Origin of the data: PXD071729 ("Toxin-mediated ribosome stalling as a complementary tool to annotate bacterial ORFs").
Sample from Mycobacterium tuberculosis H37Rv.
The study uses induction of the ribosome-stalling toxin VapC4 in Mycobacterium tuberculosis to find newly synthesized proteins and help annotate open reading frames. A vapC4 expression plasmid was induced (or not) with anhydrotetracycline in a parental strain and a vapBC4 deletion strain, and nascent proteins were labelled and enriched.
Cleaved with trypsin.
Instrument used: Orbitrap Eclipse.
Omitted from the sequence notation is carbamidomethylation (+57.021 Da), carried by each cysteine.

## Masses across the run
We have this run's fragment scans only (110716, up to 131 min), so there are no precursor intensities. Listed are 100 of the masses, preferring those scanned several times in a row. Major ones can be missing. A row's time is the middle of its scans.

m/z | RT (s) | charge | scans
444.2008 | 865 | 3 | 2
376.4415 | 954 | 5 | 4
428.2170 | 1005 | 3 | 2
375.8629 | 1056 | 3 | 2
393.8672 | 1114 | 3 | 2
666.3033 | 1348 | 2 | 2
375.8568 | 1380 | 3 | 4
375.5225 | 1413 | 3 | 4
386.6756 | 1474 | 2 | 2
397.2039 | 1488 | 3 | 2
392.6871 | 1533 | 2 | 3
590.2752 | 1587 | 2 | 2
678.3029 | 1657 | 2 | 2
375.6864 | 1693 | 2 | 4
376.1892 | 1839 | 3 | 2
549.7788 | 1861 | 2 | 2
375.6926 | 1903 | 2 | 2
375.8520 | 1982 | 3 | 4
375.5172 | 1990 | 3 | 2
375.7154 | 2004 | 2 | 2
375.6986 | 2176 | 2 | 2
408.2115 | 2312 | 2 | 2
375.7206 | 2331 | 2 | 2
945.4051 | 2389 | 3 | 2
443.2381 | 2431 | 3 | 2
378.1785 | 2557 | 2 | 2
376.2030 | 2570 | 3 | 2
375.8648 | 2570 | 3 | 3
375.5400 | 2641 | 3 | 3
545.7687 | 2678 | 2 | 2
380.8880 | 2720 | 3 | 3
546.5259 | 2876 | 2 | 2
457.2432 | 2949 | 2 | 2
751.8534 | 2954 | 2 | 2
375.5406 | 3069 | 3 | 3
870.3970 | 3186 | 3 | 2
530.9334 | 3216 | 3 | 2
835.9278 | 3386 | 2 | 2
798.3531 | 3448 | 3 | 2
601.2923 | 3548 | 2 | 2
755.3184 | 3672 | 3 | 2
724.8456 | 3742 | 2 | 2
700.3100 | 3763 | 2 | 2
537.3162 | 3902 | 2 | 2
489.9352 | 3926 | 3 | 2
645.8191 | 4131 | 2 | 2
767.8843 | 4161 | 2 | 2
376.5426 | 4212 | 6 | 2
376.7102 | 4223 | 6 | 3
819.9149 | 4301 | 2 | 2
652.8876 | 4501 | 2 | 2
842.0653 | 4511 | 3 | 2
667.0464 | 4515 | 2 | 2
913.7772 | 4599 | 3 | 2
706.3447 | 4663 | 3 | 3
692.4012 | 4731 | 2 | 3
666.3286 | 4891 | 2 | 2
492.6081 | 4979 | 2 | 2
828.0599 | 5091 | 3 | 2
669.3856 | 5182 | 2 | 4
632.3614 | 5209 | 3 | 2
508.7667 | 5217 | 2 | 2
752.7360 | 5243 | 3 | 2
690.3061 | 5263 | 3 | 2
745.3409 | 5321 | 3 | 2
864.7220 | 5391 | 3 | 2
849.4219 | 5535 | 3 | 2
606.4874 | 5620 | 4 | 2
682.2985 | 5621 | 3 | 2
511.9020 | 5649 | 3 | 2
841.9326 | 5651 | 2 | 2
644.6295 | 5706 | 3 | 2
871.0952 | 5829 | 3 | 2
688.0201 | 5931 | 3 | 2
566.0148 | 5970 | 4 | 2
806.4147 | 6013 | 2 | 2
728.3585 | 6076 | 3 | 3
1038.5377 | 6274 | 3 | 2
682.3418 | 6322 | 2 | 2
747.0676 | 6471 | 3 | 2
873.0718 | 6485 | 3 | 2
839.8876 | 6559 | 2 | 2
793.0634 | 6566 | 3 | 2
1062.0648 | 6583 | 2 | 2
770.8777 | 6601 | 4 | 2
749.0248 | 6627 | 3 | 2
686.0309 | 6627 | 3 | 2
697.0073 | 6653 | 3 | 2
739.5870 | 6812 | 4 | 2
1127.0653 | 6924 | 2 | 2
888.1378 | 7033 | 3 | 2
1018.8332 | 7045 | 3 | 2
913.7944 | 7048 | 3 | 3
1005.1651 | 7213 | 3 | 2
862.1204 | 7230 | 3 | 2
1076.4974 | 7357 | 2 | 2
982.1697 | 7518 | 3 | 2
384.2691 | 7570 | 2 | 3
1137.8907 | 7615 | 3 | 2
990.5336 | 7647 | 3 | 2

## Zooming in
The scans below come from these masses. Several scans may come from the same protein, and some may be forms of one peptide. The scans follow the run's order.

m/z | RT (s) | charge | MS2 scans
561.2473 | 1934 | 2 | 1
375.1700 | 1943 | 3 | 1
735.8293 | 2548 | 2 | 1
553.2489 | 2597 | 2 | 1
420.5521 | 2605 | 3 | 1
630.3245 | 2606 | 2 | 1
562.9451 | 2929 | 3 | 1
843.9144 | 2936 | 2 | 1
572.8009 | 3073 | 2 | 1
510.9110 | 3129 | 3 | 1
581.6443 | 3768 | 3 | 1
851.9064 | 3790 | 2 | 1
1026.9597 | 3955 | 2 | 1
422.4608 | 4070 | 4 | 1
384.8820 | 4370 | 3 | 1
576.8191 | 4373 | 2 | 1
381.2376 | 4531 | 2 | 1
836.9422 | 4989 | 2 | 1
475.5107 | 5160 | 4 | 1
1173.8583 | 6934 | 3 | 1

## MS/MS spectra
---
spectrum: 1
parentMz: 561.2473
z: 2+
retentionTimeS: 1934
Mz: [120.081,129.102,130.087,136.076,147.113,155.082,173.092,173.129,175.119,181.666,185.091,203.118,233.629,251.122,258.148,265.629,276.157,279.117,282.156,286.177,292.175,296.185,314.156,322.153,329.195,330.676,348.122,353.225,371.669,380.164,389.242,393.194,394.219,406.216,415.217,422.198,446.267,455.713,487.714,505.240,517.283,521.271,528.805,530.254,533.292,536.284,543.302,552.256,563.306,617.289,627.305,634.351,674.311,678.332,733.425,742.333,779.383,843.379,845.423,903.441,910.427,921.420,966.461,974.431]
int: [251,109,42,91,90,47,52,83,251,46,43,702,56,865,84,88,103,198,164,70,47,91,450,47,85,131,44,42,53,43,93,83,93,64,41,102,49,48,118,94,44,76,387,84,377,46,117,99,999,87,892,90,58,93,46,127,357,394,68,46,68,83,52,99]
Fragment annotation: y1 +R 175.12, y2 +M[+15.9949] 322.15, y3 +A 393.19, y4 +H 530.25, y4++ 265.63, y5 +P 627.31, y5++ 314.16, y6 +D 742.33, y6++ 371.67, y7 +T 843.38, y7++ 422.20, y8++ +M 487.71, b2 +FM 279.12, b3 +T 380.16, y3-CH4SO 329.20, y4-CH4SO++ 233.63, y5-CH4SO 563.31, y5-CH4SO++ 282.16, y6-CH4SO 678.33, y7-CH4SO 779.38, y8-CH4SO 910.43, y8-CH4SO++ 455.71, a2 251.12, MTD internal 348.12, Imm-F 120.08
Matches:
  FMTDPHAM[+15.9949]R, probability 99%
Protein: ESAT-6-like protein EsxK (esxK, P9WNJ7) (or a close relative)

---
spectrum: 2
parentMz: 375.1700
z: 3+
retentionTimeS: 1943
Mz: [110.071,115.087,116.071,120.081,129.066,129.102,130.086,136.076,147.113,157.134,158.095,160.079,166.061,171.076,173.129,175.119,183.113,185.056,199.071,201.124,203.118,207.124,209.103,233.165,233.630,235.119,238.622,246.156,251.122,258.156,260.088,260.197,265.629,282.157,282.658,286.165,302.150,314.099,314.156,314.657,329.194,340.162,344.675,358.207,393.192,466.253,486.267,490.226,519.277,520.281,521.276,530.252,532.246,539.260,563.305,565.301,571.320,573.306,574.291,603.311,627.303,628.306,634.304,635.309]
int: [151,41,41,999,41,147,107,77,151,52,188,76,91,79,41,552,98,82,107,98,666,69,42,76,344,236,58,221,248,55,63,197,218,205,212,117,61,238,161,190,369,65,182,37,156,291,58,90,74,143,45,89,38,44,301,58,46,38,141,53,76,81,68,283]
Fragment annotation: y1 +R 175.12, y3 +AM[+15.9949] 393.19, y4 +H 530.25, y4++ 265.63, y5 +P 627.30, y5++ 314.16, y1-NH3 158.10, y2-CH4SO 258.16, y3-CH4SO 329.19, y4-CH4SO 466.25, y4-CH4SO++ 233.63, y5-CH4SO 563.31, y5-CH4SO++ 282.16, a2 251.12, Imm-H 110.07, Imm-F 120.08, y5-CH4SO++ isotope 282.66, y5++ isotope 314.66, y5 isotope 628.31
Matches:
  FMTDPHAM[+15.9949]R picked at isotope +2, probability 95%
Protein: ESAT-6-like protein EsxK (esxK, P9WNJ7) (or a close relative)

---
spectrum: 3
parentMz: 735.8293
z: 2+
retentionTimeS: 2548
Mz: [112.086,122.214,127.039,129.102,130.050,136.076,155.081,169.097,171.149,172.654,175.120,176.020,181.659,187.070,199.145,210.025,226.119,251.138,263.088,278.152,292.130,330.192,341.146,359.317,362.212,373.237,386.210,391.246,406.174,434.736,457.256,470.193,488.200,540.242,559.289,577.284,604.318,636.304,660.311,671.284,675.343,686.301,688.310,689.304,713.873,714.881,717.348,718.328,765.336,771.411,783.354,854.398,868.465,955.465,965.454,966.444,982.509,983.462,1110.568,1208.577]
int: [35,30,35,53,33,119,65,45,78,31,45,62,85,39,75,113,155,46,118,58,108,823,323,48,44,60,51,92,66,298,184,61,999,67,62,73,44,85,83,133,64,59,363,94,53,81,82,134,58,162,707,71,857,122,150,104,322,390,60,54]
Fragment annotation: y2 +DE 263.09, y5 +PGA 488.20, y7 +PT 686.30, y8 +P 783.35, y9 +A 854.40, b6 688.31, b9 +PPT 983.46, b12 +PGA 1208.58, y1-H2O 130.05, y5-H2O 470.19, y8-H2O 765.34, b2-NH3 226.12, b3-NH3 341.15, b6-NH3 671.28, b9-H2O 965.45, b9-NH3 966.44, a6 660.31, a9 955.47, PG internal 155.08, AP internal 169.10, AD internal 187.07
Matches:
  KNDMQAPPTPGADE, probability 90%
Protein: NADH-quinone oxidoreductase subunit E (nuoE, P9WIV5)
Probable co-eluting peptide: VVYQNPPAGTGVNR [z=2] - y1 175.12, b2 199.15, y8 771.41, y9 868.47, y10 982.51, y11 1110.57

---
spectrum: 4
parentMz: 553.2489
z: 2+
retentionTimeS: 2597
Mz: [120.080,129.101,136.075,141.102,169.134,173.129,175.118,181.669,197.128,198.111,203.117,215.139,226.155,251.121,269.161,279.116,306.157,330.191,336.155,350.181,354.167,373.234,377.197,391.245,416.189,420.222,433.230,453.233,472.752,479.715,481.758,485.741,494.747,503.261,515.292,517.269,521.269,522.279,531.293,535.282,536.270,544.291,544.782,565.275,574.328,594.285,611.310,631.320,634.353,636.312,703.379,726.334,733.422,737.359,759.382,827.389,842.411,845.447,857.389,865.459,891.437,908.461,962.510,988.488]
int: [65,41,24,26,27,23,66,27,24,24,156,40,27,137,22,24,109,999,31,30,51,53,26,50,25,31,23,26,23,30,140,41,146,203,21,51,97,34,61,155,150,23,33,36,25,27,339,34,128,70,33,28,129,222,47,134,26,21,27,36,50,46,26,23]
Against scan 1, this peptide measures about 16.00 Da lighter. The peaks in common include scan 1's b2 and y1. Shifted by that mass: that scan's y2 to 306.16, y3 to 377.20, y5 to 611.31, y6 to 726.33, y7 to 827.39.
Fragment annotation: y1 +R 175.12, y2 +M 306.16, y3 +A 377.20, y5 +PH 611.31, y6 +D 726.33, y7 +T 827.39, y8++ +M 479.72, b2 +FM 279.12, y5-NH3 594.29, a2 251.12, Imm-F 120.08
Matches:
  FMTDPHAMR, probability 99%
Protein: ESAT-6-like protein EsxK (esxK, P9WNJ7) (or a close relative)

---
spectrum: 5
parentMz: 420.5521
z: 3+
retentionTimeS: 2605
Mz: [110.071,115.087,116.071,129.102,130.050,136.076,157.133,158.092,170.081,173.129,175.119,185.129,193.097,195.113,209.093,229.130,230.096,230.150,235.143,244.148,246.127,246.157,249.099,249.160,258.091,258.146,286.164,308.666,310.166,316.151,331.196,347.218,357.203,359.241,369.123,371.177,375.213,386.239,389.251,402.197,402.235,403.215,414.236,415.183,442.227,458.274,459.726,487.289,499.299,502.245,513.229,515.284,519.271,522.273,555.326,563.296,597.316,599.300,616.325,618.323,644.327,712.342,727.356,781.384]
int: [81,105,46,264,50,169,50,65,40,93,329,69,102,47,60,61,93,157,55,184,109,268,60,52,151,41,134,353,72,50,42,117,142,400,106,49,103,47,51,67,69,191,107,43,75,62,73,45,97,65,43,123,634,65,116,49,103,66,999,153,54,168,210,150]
Fragment annotation: y1 +R 175.12, y3 +IT 389.25, y6 +GGD 618.32, y7 +Y 781.38, y8++ +H 459.73, y1-NH3 158.09, Imm-H 110.07, Imm-Y 136.08
Matches:
  VLEHYGGDITR, probability 90%
Protein: Probable transmembrane alkane 1-monooxygenase AlkB (Alkane 1-hydroxylase) (Lauric acid omega-hydroxylase) (Omega-hydroxylase) (Fatty acid omega-hydroxylase) (Alkane hydroxylase-rubredoxin) (alkB, O05895)

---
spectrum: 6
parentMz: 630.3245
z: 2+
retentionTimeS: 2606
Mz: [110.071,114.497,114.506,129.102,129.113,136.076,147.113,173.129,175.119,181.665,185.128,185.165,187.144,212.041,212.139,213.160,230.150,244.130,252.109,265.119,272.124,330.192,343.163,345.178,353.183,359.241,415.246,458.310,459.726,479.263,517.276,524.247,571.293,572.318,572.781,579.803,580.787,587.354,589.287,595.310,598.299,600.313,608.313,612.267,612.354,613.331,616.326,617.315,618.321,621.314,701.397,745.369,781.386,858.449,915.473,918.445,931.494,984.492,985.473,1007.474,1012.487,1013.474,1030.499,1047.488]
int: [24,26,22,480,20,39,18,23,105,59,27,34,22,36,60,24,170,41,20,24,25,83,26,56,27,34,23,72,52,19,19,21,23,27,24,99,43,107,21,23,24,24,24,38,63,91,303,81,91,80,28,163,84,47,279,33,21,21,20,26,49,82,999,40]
The same neutral mass as scan 5, in a different charge state and at about the same time. Recurring here: scan 5's y1, y6, y7 and y8++.
Fragment annotation: y1 +R 175.12, y6 618.32, y7 +Y 781.39, y8 +H 918.45, y8++ 459.73, y9 +E 1047.49, y9++ 524.25, y10++ +L 580.79, b2 +VL 213.16, b4 +EH 479.26, y6-H2O 600.31, a2 185.17, prec-H2O++ 621.31, Imm-H 110.07, Imm-R 129.11, Imm-Y 136.08
Matches:
  VLEHYGGDITR, probability 99%
Protein: Probable transmembrane alkane 1-monooxygenase AlkB (Alkane 1-hydroxylase) (Lauric acid omega-hydroxylase) (Omega-hydroxylase) (Fatty acid omega-hydroxylase) (Alkane hydroxylase-rubredoxin) (alkB, O05895)

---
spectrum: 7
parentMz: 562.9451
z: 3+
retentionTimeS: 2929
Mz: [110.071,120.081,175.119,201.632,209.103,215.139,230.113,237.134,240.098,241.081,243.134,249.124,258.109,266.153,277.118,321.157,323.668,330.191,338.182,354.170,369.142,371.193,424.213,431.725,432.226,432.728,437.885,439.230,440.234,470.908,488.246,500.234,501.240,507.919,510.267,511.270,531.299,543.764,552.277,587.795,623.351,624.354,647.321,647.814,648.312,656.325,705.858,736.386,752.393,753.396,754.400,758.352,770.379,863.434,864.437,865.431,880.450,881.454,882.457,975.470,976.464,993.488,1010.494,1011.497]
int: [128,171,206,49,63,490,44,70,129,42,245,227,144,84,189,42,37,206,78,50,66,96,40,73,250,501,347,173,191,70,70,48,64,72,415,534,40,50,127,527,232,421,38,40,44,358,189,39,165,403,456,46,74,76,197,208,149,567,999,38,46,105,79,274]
Fragment annotation: y1 +R 175.12, y3++ +AR 201.63, y4 +E 531.30, y4++ 266.15, y5++ +D 323.67, y8++ +TVE 488.25, y9++ +Q 552.28, y10++ +A 587.80, y11++ +H 656.33, y11+++ 437.89, y12++ +V 705.86, y12+++ 470.91, y13++ +E 770.38, b2 +FE 277.12, y9-NH3++ 543.76, y11-H2O++ 647.32, y11-NH3++ 647.81, a2 249.12, Imm-H 110.07, Imm-F 120.08, y11-NH3++ isotope 648.31
Matches:
  FEVHAQTVEDEARR, probability 99%
Protein: ESAT-6-like protein EsxK (esxK, P9WNJ7) (or a close relative)
Probable co-eluting peptide: LEQEIATYR [z=2] - b2 243.13, y2 338.18, b3 371.19, y3 439.23, b4 500.23, y4 510.27, y5 623.35, y6 752.39, y7 880.45

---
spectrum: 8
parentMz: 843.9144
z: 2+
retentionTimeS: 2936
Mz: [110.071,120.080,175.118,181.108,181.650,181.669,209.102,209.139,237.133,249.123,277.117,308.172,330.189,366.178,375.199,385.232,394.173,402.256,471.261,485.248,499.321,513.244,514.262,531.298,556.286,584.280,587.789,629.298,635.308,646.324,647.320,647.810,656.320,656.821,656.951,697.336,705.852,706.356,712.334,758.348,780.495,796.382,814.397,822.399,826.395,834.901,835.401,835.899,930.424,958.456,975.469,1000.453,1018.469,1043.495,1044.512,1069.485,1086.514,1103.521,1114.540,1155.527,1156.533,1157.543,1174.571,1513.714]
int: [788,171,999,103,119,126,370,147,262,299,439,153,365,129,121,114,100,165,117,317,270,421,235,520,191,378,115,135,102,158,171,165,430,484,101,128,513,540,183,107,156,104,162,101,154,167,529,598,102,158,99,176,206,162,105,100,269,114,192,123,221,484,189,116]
Same neutral mass as scan 7, at another charge and at about the same time. Shared peaks include that scan's b2, y1, y4, y10++, y11++ and y12++.
Fragment annotation: y1 +R 175.12, y3 +AR 402.26, y4 +E 531.30, y5 +D 646.32, y10 1174.57, y10++ 587.79, y11++ +H 656.32, y12++ +V 705.85, b2 +FE 277.12, b4 +VH 513.24, b5 +A 584.28, b6 +Q 712.33, b10 1156.53, y3-NH3 385.23, y5-NH3 629.30, y8-NH3 958.46, y9-NH3 1086.51, y10-NH3 1157.54, y11-H2O++ 647.32, y11-NH3++ 647.81, y12-NH3++ 697.34, a2 249.12, a4 485.25, a5 556.29, prec-H2O++ 834.90, prec-NH3++ 835.40, HA-CO internal 181.11, HA internal 209.10, VH-CO internal 209.14, VH internal 237.13, VHA internal 308.17, EVH internal 366.18, Imm-H 110.07, Imm-F 120.08, y11++ isotope 656.82, y12++ isotope 706.36, prec-NH3++ isotope 835.90
Matches:
  FEVHAQTVEDEARR, probability 99%
Protein: ESAT-6-like protein EsxK (esxK, P9WNJ7) (or a close relative)

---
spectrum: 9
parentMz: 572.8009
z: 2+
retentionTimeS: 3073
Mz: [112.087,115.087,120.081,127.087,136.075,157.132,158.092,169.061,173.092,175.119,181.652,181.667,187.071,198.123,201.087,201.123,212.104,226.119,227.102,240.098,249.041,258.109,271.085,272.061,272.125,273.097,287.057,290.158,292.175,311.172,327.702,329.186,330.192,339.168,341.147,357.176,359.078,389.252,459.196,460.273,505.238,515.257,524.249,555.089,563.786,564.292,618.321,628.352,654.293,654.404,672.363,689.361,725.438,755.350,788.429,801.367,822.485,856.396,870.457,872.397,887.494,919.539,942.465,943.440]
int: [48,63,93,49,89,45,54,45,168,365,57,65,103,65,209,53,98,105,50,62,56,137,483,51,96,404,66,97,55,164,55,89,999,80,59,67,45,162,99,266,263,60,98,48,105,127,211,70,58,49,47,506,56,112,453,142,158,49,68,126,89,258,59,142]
Fragment annotation: y1 +R 175.12, y5 505.24, y6 +L 618.32, y7 +A 689.36, y8 +V 788.43, y9 +V 887.49, b2 +EG 187.07, b3 +A 258.11, b4 +V 357.18, y1-NH3 158.09, y9-NH3 870.46, b2-H2O 169.06, b3-H2O 240.10, b4-H2O 339.17, prec-NH3++ 564.29, Imm-R-NH3 112.09
Matches:
  EGAVVALGTGDR, probability 99%
Protein: Medium/long-chain-fatty-acid--[acyl-carrier-protein] ligase MbtM (mbtM, P9WQ41)
Probable co-eluting peptide: REWPADTIR [z=2] - y3 389.25, y6 672.36, b6 755.35, b7 856.40

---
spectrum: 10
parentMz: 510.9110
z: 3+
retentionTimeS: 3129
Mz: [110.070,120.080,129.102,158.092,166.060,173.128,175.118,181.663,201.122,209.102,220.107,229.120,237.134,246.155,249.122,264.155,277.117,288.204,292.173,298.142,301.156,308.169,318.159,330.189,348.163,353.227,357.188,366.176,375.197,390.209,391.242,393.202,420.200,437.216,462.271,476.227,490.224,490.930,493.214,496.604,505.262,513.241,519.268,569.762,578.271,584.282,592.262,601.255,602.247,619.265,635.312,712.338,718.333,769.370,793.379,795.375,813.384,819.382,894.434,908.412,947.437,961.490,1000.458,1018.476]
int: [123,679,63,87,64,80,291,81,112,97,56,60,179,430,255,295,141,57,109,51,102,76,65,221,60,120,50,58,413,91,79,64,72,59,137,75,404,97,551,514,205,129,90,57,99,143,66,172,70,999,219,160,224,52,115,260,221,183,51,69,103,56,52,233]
Relative to scan 7, this peptide measures about 156.10 Da lighter. Recurring here: that scan's b2 and y1. Shifted by that mass, divided by the ion's charge: that scan's y4 to 375.20 (y3 here), y11++ to 578.27 (y10++ here).
Fragment annotation: y1 +R 175.12, y2 +A 246.16, y3 +E 375.20, y4 +D 490.22, y5 +E 619.27, y6 +V 718.33, y7 +T 819.38, y8 +Q 947.44, y9 +A 1018.48, y10++ +H 578.27, b2 +FE 277.12, b4 +VH 513.24, b5 +A 584.28, b6 +Q 712.34, b7 +T 813.38, y1-NH3 158.09, y3-H2O 357.19, y5-H2O 601.26, y9-H2O 1000.46, b6-NH3++ 348.16, b7-H2O 795.38, b10-H2O++ 569.76, a2 249.12, TV-CO internal 173.13, TV internal 201.12, HA internal 209.10, EV internal 229.12, VH internal 237.13, VHA internal 308.17, EVH internal 366.18, Imm-H 110.07, Imm-F 120.08
Matches:
  FEVHAQTVEDEAR, probability 99%
Protein: ESAT-6-like protein EsxK (esxK, P9WNJ7) (or a close relative)

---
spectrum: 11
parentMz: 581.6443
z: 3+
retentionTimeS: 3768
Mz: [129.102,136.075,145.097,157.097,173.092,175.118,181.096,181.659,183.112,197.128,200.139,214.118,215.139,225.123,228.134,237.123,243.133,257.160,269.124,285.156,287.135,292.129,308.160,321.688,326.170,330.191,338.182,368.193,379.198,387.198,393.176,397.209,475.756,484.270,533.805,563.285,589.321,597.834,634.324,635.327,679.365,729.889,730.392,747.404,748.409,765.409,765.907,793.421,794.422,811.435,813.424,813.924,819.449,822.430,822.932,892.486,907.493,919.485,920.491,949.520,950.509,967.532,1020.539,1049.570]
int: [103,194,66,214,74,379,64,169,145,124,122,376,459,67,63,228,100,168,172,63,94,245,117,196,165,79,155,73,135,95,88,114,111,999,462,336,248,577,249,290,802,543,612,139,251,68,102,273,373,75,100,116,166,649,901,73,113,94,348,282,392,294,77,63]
Fragment annotation: y1 +R 175.12, y3 +PD 387.20, y5++ +VR 321.69, y8 +PVE 967.53, y8++ 484.27, y9++ +V 533.81, y10++ +Q 597.83, y11++ +Y 679.37, y12++ +T 729.89, y13++ +A 765.41, y15++ +GG 822.43, b2 +VG 157.10, b3 +G 214.12, b4 +A 285.16, y8-H2O 949.52, y8-NH3 950.51, y8-NH3++ 475.76, y9-NH3 1049.57, y10-NH3++ 589.32, y15-H2O++ 813.42, y15-NH3++ 813.92, b5-H2O 368.19, a2 129.10, a4 257.16, AT-CO internal 145.10, AT internal 173.09, VP internal 197.13, QV-CO internal 200.14, QV internal 228.13, GGAT internal 287.14, YQ internal 292.13, PVE-H2O internal 308.16, PVE internal 326.17, TYQ internal 393.18, Imm-Y 136.08, y12++ isotope 730.39, y13++ isotope 765.91, y15++ isotope 822.93
Matches:
  VGGATYQVPVEVRPDR, probability 99%
Protein: Small ribosomal subunit protein uS7 (rpsG, P9WH29)

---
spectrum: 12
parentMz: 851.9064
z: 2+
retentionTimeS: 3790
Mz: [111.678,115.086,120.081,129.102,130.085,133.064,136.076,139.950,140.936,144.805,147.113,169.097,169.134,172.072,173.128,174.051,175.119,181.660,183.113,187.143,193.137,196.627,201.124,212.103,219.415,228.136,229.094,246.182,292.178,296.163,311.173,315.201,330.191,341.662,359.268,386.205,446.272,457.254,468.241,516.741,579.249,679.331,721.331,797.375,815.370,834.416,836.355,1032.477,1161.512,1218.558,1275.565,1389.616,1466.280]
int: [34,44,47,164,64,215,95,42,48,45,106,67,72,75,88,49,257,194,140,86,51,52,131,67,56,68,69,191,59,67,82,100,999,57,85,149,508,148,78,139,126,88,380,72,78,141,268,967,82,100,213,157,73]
Fragment annotation: y1 +R 175.12, y4 +GLT 446.27, y6 +CD 721.33, y7 +D 836.36, y9 +PV 1032.48, y9++ 516.74, y10 +E 1161.51, y11 +G 1218.56, y12 +G 1275.57, y13 +N 1389.62, b2 +VT 201.12, b2-H2O 183.11, b5-NH3 468.24, a2 173.13, NG internal 172.07, LN internal 228.14, NGG internal 229.09, TLNG internal 386.21
Matches:
  VTLNGGEPVDCDGLTR, probability 99%
Protein: Medium/long-chain-fatty-acid--[acyl-carrier-protein] ligase MbtM (mbtM, P9WQ41)

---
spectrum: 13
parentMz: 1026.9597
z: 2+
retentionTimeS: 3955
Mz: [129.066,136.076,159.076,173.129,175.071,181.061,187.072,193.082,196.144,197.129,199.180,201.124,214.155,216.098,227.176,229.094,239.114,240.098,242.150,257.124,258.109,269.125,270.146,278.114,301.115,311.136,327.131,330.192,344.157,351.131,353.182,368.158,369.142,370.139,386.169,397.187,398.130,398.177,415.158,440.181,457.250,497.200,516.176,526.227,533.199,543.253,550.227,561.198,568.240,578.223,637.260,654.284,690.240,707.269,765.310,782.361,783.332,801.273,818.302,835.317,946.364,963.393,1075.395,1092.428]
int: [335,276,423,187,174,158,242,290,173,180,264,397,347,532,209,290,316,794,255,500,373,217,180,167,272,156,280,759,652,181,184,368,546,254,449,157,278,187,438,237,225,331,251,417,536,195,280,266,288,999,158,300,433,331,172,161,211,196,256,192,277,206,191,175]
Fragment annotation: y2 +SS 193.08, b2 +DA 187.07, b3 +N 301.12, b4 +N 415.16, b5 +Y 578.22, b6 +E 707.27, b7 +Q 835.32, b8 +Q 963.39, b9 +E 1092.43, y2-H2O 175.07, b4-NH3 398.13, b5-NH3 561.20, b6-NH3 690.24, b7-NH3 818.30, b8-NH3 946.36, b9-NH3 1075.40, a2 159.08, a5 550.23, SQQ internal 344.16, EQQ-H2O internal 368.16, EQQ internal 386.17, Imm-Y 136.08
Matches:
  DANNYEQQEQASQQILSS, probability 99%
Protein: ESAT-6-like protein EsxK (esxK, P9WNJ7) (or a close relative)

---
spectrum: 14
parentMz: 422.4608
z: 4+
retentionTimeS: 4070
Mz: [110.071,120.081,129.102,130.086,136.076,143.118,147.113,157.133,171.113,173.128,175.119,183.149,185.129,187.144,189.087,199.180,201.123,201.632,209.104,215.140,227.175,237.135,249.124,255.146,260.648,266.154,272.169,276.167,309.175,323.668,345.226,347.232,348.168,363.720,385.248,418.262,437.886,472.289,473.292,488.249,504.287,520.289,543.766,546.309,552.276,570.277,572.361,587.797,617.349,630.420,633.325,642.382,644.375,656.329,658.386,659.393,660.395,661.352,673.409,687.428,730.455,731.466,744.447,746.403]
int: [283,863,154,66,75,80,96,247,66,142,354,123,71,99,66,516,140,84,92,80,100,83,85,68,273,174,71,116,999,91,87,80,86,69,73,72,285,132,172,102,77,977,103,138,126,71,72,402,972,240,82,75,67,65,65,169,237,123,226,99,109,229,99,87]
Same neutral mass as scan 8, at another charge, but 19 min later. The peaks in common include scan 8's y1, y10++ and y11++.
Fragment annotation: y1 +R 175.12, y3++ +AR 201.63, y4++ +E 266.15, y5++ +D 323.67, y8++ +TVE 488.25, y9++ +Q 552.28, y10++ +A 587.80, y11++ +H 656.33, y11+++ 437.89, y9-NH3++ 543.77, a2 249.12, Imm-H 110.07, Imm-F 120.08
Matches:
  FEVHAQTVEDEARR, probability 99%
Protein: ESAT-6-like protein EsxK (esxK, P9WNJ7) (or a close relative)
Probable co-eluting peptide: LTGLITVK [z=2] - y1 147.11, b2 215.14, y3 347.23, b4 385.25, y6 630.42, y7 731.47

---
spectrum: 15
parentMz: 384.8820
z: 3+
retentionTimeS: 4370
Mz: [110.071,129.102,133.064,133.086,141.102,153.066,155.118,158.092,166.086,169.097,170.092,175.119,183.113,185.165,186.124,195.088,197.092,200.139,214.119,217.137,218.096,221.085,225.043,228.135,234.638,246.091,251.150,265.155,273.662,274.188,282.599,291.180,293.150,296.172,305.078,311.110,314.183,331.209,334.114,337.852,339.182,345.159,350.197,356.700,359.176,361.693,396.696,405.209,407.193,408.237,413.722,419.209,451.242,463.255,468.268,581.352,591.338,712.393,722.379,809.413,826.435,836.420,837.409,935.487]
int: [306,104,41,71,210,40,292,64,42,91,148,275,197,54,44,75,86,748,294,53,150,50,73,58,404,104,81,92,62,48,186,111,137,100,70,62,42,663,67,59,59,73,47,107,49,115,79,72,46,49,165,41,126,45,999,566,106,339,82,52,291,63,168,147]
Fragment annotation: y1 +R 175.12, y2 +V 274.19, y3 +G 331.21, y4 +H 468.27, y4++ 234.64, y5 +L 581.35, y5++ 291.18, y6 +M 712.39, y6++ 356.70, y7 +N 826.44, y7++ 413.72, y8++ +V 463.26, b2 +NI 228.14, y1-NH3 158.09, y3-NH3 314.18, y4-NH3 451.24, y7-NH3 809.41, y7-NH3++ 405.21, a2 200.14, VN-CO internal 186.12, HG internal 195.09, VN internal 214.12, NM-CO internal 218.10, NM internal 246.09, LH internal 251.15, VNM internal 345.16, NML internal 359.18, Imm-H 110.07
Matches:
  NIVNMLHGVR, probability 99%
Protein: ESAT-6-like protein EsxK (esxK, P9WNJ7) (or a close relative)

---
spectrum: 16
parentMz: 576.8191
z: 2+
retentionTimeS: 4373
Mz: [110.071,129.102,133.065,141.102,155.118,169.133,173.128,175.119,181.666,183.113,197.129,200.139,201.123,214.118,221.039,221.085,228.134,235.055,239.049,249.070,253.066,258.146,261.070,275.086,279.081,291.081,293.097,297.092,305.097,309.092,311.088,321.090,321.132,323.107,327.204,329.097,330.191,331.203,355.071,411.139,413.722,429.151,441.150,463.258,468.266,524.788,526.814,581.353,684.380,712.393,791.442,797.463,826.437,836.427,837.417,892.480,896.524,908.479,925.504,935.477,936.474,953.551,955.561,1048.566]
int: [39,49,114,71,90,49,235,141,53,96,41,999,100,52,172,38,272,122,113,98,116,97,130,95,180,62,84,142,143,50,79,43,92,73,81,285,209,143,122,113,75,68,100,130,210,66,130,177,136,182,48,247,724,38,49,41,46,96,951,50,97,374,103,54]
The same neutral mass as scan 15, in a different charge state and at about the same time. Recurring here: scan 15's b2, y1, y4, y5, y6, y7, y7++ and y8++.
Fragment annotation: y1 +R 175.12, y4 +HGV 468.27, y5 +L 581.35, y6 +M 712.39, y7 +N 826.44, y7++ 413.72, y8 +V 925.50, y8++ 463.26, b2 +NI 228.13, b3 +V 327.20, y8-NH3 908.48, a2 200.14, VN internal 214.12, Imm-H 110.07
Matches:
  NIVNMLHGVR, probability 99%
Protein: ESAT-6-like protein EsxK (esxK, P9WNJ7) (or a close relative)
Probable co-eluting peptide: TVGVLANNPLR [z=2] - b2 201.12, b3 258.15, y6 684.38, y7 797.46, y9 953.55

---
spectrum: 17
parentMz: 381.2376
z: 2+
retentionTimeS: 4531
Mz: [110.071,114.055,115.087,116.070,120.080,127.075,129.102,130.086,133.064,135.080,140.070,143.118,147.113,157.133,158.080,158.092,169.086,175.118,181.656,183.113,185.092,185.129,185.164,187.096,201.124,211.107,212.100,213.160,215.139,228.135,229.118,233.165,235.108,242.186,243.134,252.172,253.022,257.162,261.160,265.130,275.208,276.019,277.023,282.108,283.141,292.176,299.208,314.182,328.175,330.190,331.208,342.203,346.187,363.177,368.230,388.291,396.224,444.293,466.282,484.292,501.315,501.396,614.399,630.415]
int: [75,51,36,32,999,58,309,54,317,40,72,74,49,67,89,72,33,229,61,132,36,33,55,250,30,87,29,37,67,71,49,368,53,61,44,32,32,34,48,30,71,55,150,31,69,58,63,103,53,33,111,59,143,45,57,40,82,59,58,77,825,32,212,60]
Fragment annotation: y1 +R 175.12, y3 +GV 331.21, y4 +I 444.29, y5 +G 501.32, y6 +L 614.40, b2 +FL 261.16, y1-NH3 158.09, y2-NH3 257.16, y3-NH3 314.18, y5-NH3 484.29, a2 233.17, GIG internal 228.14, Imm-F 120.08
Matches:
  FLGIGVR, probability 99%
Protein: Medium/long-chain-fatty-acid--[acyl-carrier-protein] ligase MbtM (mbtM, P9WQ41)

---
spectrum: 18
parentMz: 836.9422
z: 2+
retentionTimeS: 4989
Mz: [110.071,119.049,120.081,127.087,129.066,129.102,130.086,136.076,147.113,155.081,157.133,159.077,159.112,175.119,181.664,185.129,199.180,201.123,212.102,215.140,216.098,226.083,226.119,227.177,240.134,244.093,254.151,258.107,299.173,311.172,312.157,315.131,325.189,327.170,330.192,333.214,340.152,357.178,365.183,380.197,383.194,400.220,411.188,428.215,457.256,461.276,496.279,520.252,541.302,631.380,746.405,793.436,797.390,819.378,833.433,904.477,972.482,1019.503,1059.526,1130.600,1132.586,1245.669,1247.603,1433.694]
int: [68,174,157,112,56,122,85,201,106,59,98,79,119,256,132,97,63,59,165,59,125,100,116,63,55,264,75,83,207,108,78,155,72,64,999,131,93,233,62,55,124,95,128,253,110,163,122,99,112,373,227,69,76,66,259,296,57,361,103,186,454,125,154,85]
Fragment annotation: y1 +K 147.11, y3 +SV 333.21, y5 +GA 461.28, y7 +GL 631.38, y8 +N[+0.9840] 746.41, y9 +S 833.43, y10 +A 904.48, y11 +D 1019.50, y12 +L 1132.59, y13 +I 1245.67, b2 +LA 185.13, b3 +N 299.17, b4 +E 428.22, b5 +I 541.30, y1-H2O 129.10, y1-NH3 130.09, b4-NH3 411.19, a2 157.13, a4 400.22, GAS internal 216.10, ANE internal 315.13, NEI internal 357.18
Matches:
  LANEILDASN[+0.9840]GLGASVK, probability 99%
Protein: Small ribosomal subunit protein uS7 (rpsG, P9WH29)

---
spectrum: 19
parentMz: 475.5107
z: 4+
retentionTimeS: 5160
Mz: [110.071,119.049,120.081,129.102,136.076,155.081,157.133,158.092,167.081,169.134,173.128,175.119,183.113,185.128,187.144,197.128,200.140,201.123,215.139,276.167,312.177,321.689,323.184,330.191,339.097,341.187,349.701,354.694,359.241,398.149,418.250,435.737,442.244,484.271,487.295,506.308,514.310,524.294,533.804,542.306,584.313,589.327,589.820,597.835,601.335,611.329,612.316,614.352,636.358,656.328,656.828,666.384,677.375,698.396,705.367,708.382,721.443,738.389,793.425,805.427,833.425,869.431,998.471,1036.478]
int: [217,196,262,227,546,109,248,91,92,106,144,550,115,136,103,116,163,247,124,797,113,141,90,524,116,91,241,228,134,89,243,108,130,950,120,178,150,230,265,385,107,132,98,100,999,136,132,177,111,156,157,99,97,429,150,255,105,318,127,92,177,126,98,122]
Against scan 11, this peptide measures about 156.10 Da heavier. Shared peaks include that scan's y1, y5++, y8++, y9++ and y10++.
Fragment annotation: y1 +R 175.12, y5++ 321.69, y7++ +VE 435.74, y8++ +P 484.27, y8+++ 323.18, y9++ +V 533.80, y10++ +Q 597.84, b6 542.31, b7 +Y 705.37, b8 +Q 833.43, y1-NH3 158.09, y10-NH3++ 589.33, b2-NH3++ 120.08, b6-H2O 524.29, a6 514.31, a7 677.38, a8 805.43, Imm-Y 136.08
Matches:
  RVGGATYQVPVEVRPDR, probability 90%
Protein: Small ribosomal subunit protein uS7 (rpsG, P9WH29)
Probable co-eluting peptide: IAELEMHPLDTR [z=3] - b2 185.13, y2 276.17, y5 601.34, y6 738.39, y7 869.43, y8 998.47

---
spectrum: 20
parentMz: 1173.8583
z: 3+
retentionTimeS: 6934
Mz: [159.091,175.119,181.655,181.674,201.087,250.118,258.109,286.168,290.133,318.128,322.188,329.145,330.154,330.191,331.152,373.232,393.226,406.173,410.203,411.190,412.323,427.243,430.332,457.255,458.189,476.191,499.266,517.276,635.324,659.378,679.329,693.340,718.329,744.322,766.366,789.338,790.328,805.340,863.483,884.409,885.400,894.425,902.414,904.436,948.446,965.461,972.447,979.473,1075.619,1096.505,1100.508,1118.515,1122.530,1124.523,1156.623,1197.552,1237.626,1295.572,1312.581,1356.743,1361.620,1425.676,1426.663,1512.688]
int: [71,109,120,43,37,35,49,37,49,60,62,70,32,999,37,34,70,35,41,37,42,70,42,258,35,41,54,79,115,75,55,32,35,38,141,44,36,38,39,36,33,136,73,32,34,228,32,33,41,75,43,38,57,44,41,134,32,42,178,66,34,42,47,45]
Fragment annotation: y1 +R 175.12, y2 +F 322.19, y3 +A 393.23, y5 +NQ 635.32, y6 +M 766.37, y7 +Q 894.43, y8 +A 965.46, y9 +M 1096.51, y10 +T 1197.55, y11 +D 1312.58, y12 +L 1425.68, y13 +S 1512.69, b2 +MW 318.13, b4 +AS 476.19, b7 +AQN 789.34, b8 +I 902.41, y8-NH3 948.45, y11-NH3 1295.57, b4-H2O 458.19, b8-H2O 884.41, b8-NH3 885.40, a2 290.13, Imm-W 159.09
Matches:
  MWASAQNISGAGWSGMAEATSLDTMAQMNQAFR, probability 99%
Protein: ESAT-6-like protein EsxK (esxK, P9WNJ7) (or a close relative)

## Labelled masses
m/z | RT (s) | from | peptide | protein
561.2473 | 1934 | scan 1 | FMTDPHAM[+15.9949]R | esxK (or a close relative)
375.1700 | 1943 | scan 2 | FMTDPHAM[+15.9949]R picked at isotope +2 | esxK (or a close relative)
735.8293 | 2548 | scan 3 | KNDMQAPPTPGADE | nuoE
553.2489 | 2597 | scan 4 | FMTDPHAMR | esxK (or a close relative)
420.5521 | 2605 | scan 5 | VLEHYGGDITR | alkB
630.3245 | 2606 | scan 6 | VLEHYGGDITR | alkB
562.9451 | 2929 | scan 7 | FEVHAQTVEDEARR | esxK (or a close relative)
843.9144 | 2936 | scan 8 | FEVHAQTVEDEARR | esxK (or a close relative)
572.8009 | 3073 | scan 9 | EGAVVALGTGDR | mbtM
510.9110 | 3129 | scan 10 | FEVHAQTVEDEAR | esxK (or a close relative)
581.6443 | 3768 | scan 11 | VGGATYQVPVEVRPDR | rpsG
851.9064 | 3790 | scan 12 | VTLNGGEPVDCDGLTR | mbtM
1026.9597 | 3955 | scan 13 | DANNYEQQEQASQQILSS | esxK (or a close relative)
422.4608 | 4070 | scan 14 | FEVHAQTVEDEARR | esxK (or a close relative)
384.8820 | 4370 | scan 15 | NIVNMLHGVR | esxK (or a close relative)
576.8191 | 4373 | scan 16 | NIVNMLHGVR | esxK (or a close relative)
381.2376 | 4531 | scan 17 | FLGIGVR | mbtM
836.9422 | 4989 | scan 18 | LANEILDASN[+0.9840]GLGASVK | rpsG
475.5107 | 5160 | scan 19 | RVGGATYQVPVEVRPDR | rpsG
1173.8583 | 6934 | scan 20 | MWASAQNISGAGWSGMAEATSLDTMAQMNQAFR | esxK (or a close relative)

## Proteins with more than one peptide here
- Scans 1, 2, 4, 7, 8, 10, 13, 14, 15, 16 and 20: 6 peptides of ESAT-6-like protein EsxK (esxK, P9WNJ7). These scans cover residues 5-13, 19-75 and 81-98 of its 98 residues. Each could also come from a close relative.
- Scans 9, 12 and 17: 3 peptides of Medium/long-chain-fatty-acid--[acyl-carrier-protein] ligase MbtM (mbtM, P9WQ41). These scans cover residues 104-110, 275-290 and 442-453 of its 521 residues.
- Scans 11, 18 and 19: 3 peptides of Small ribosomal subunit protein uS7 (rpsG, P9WH29). These scans cover residues 79-95 and 120-136 of its 156 residues.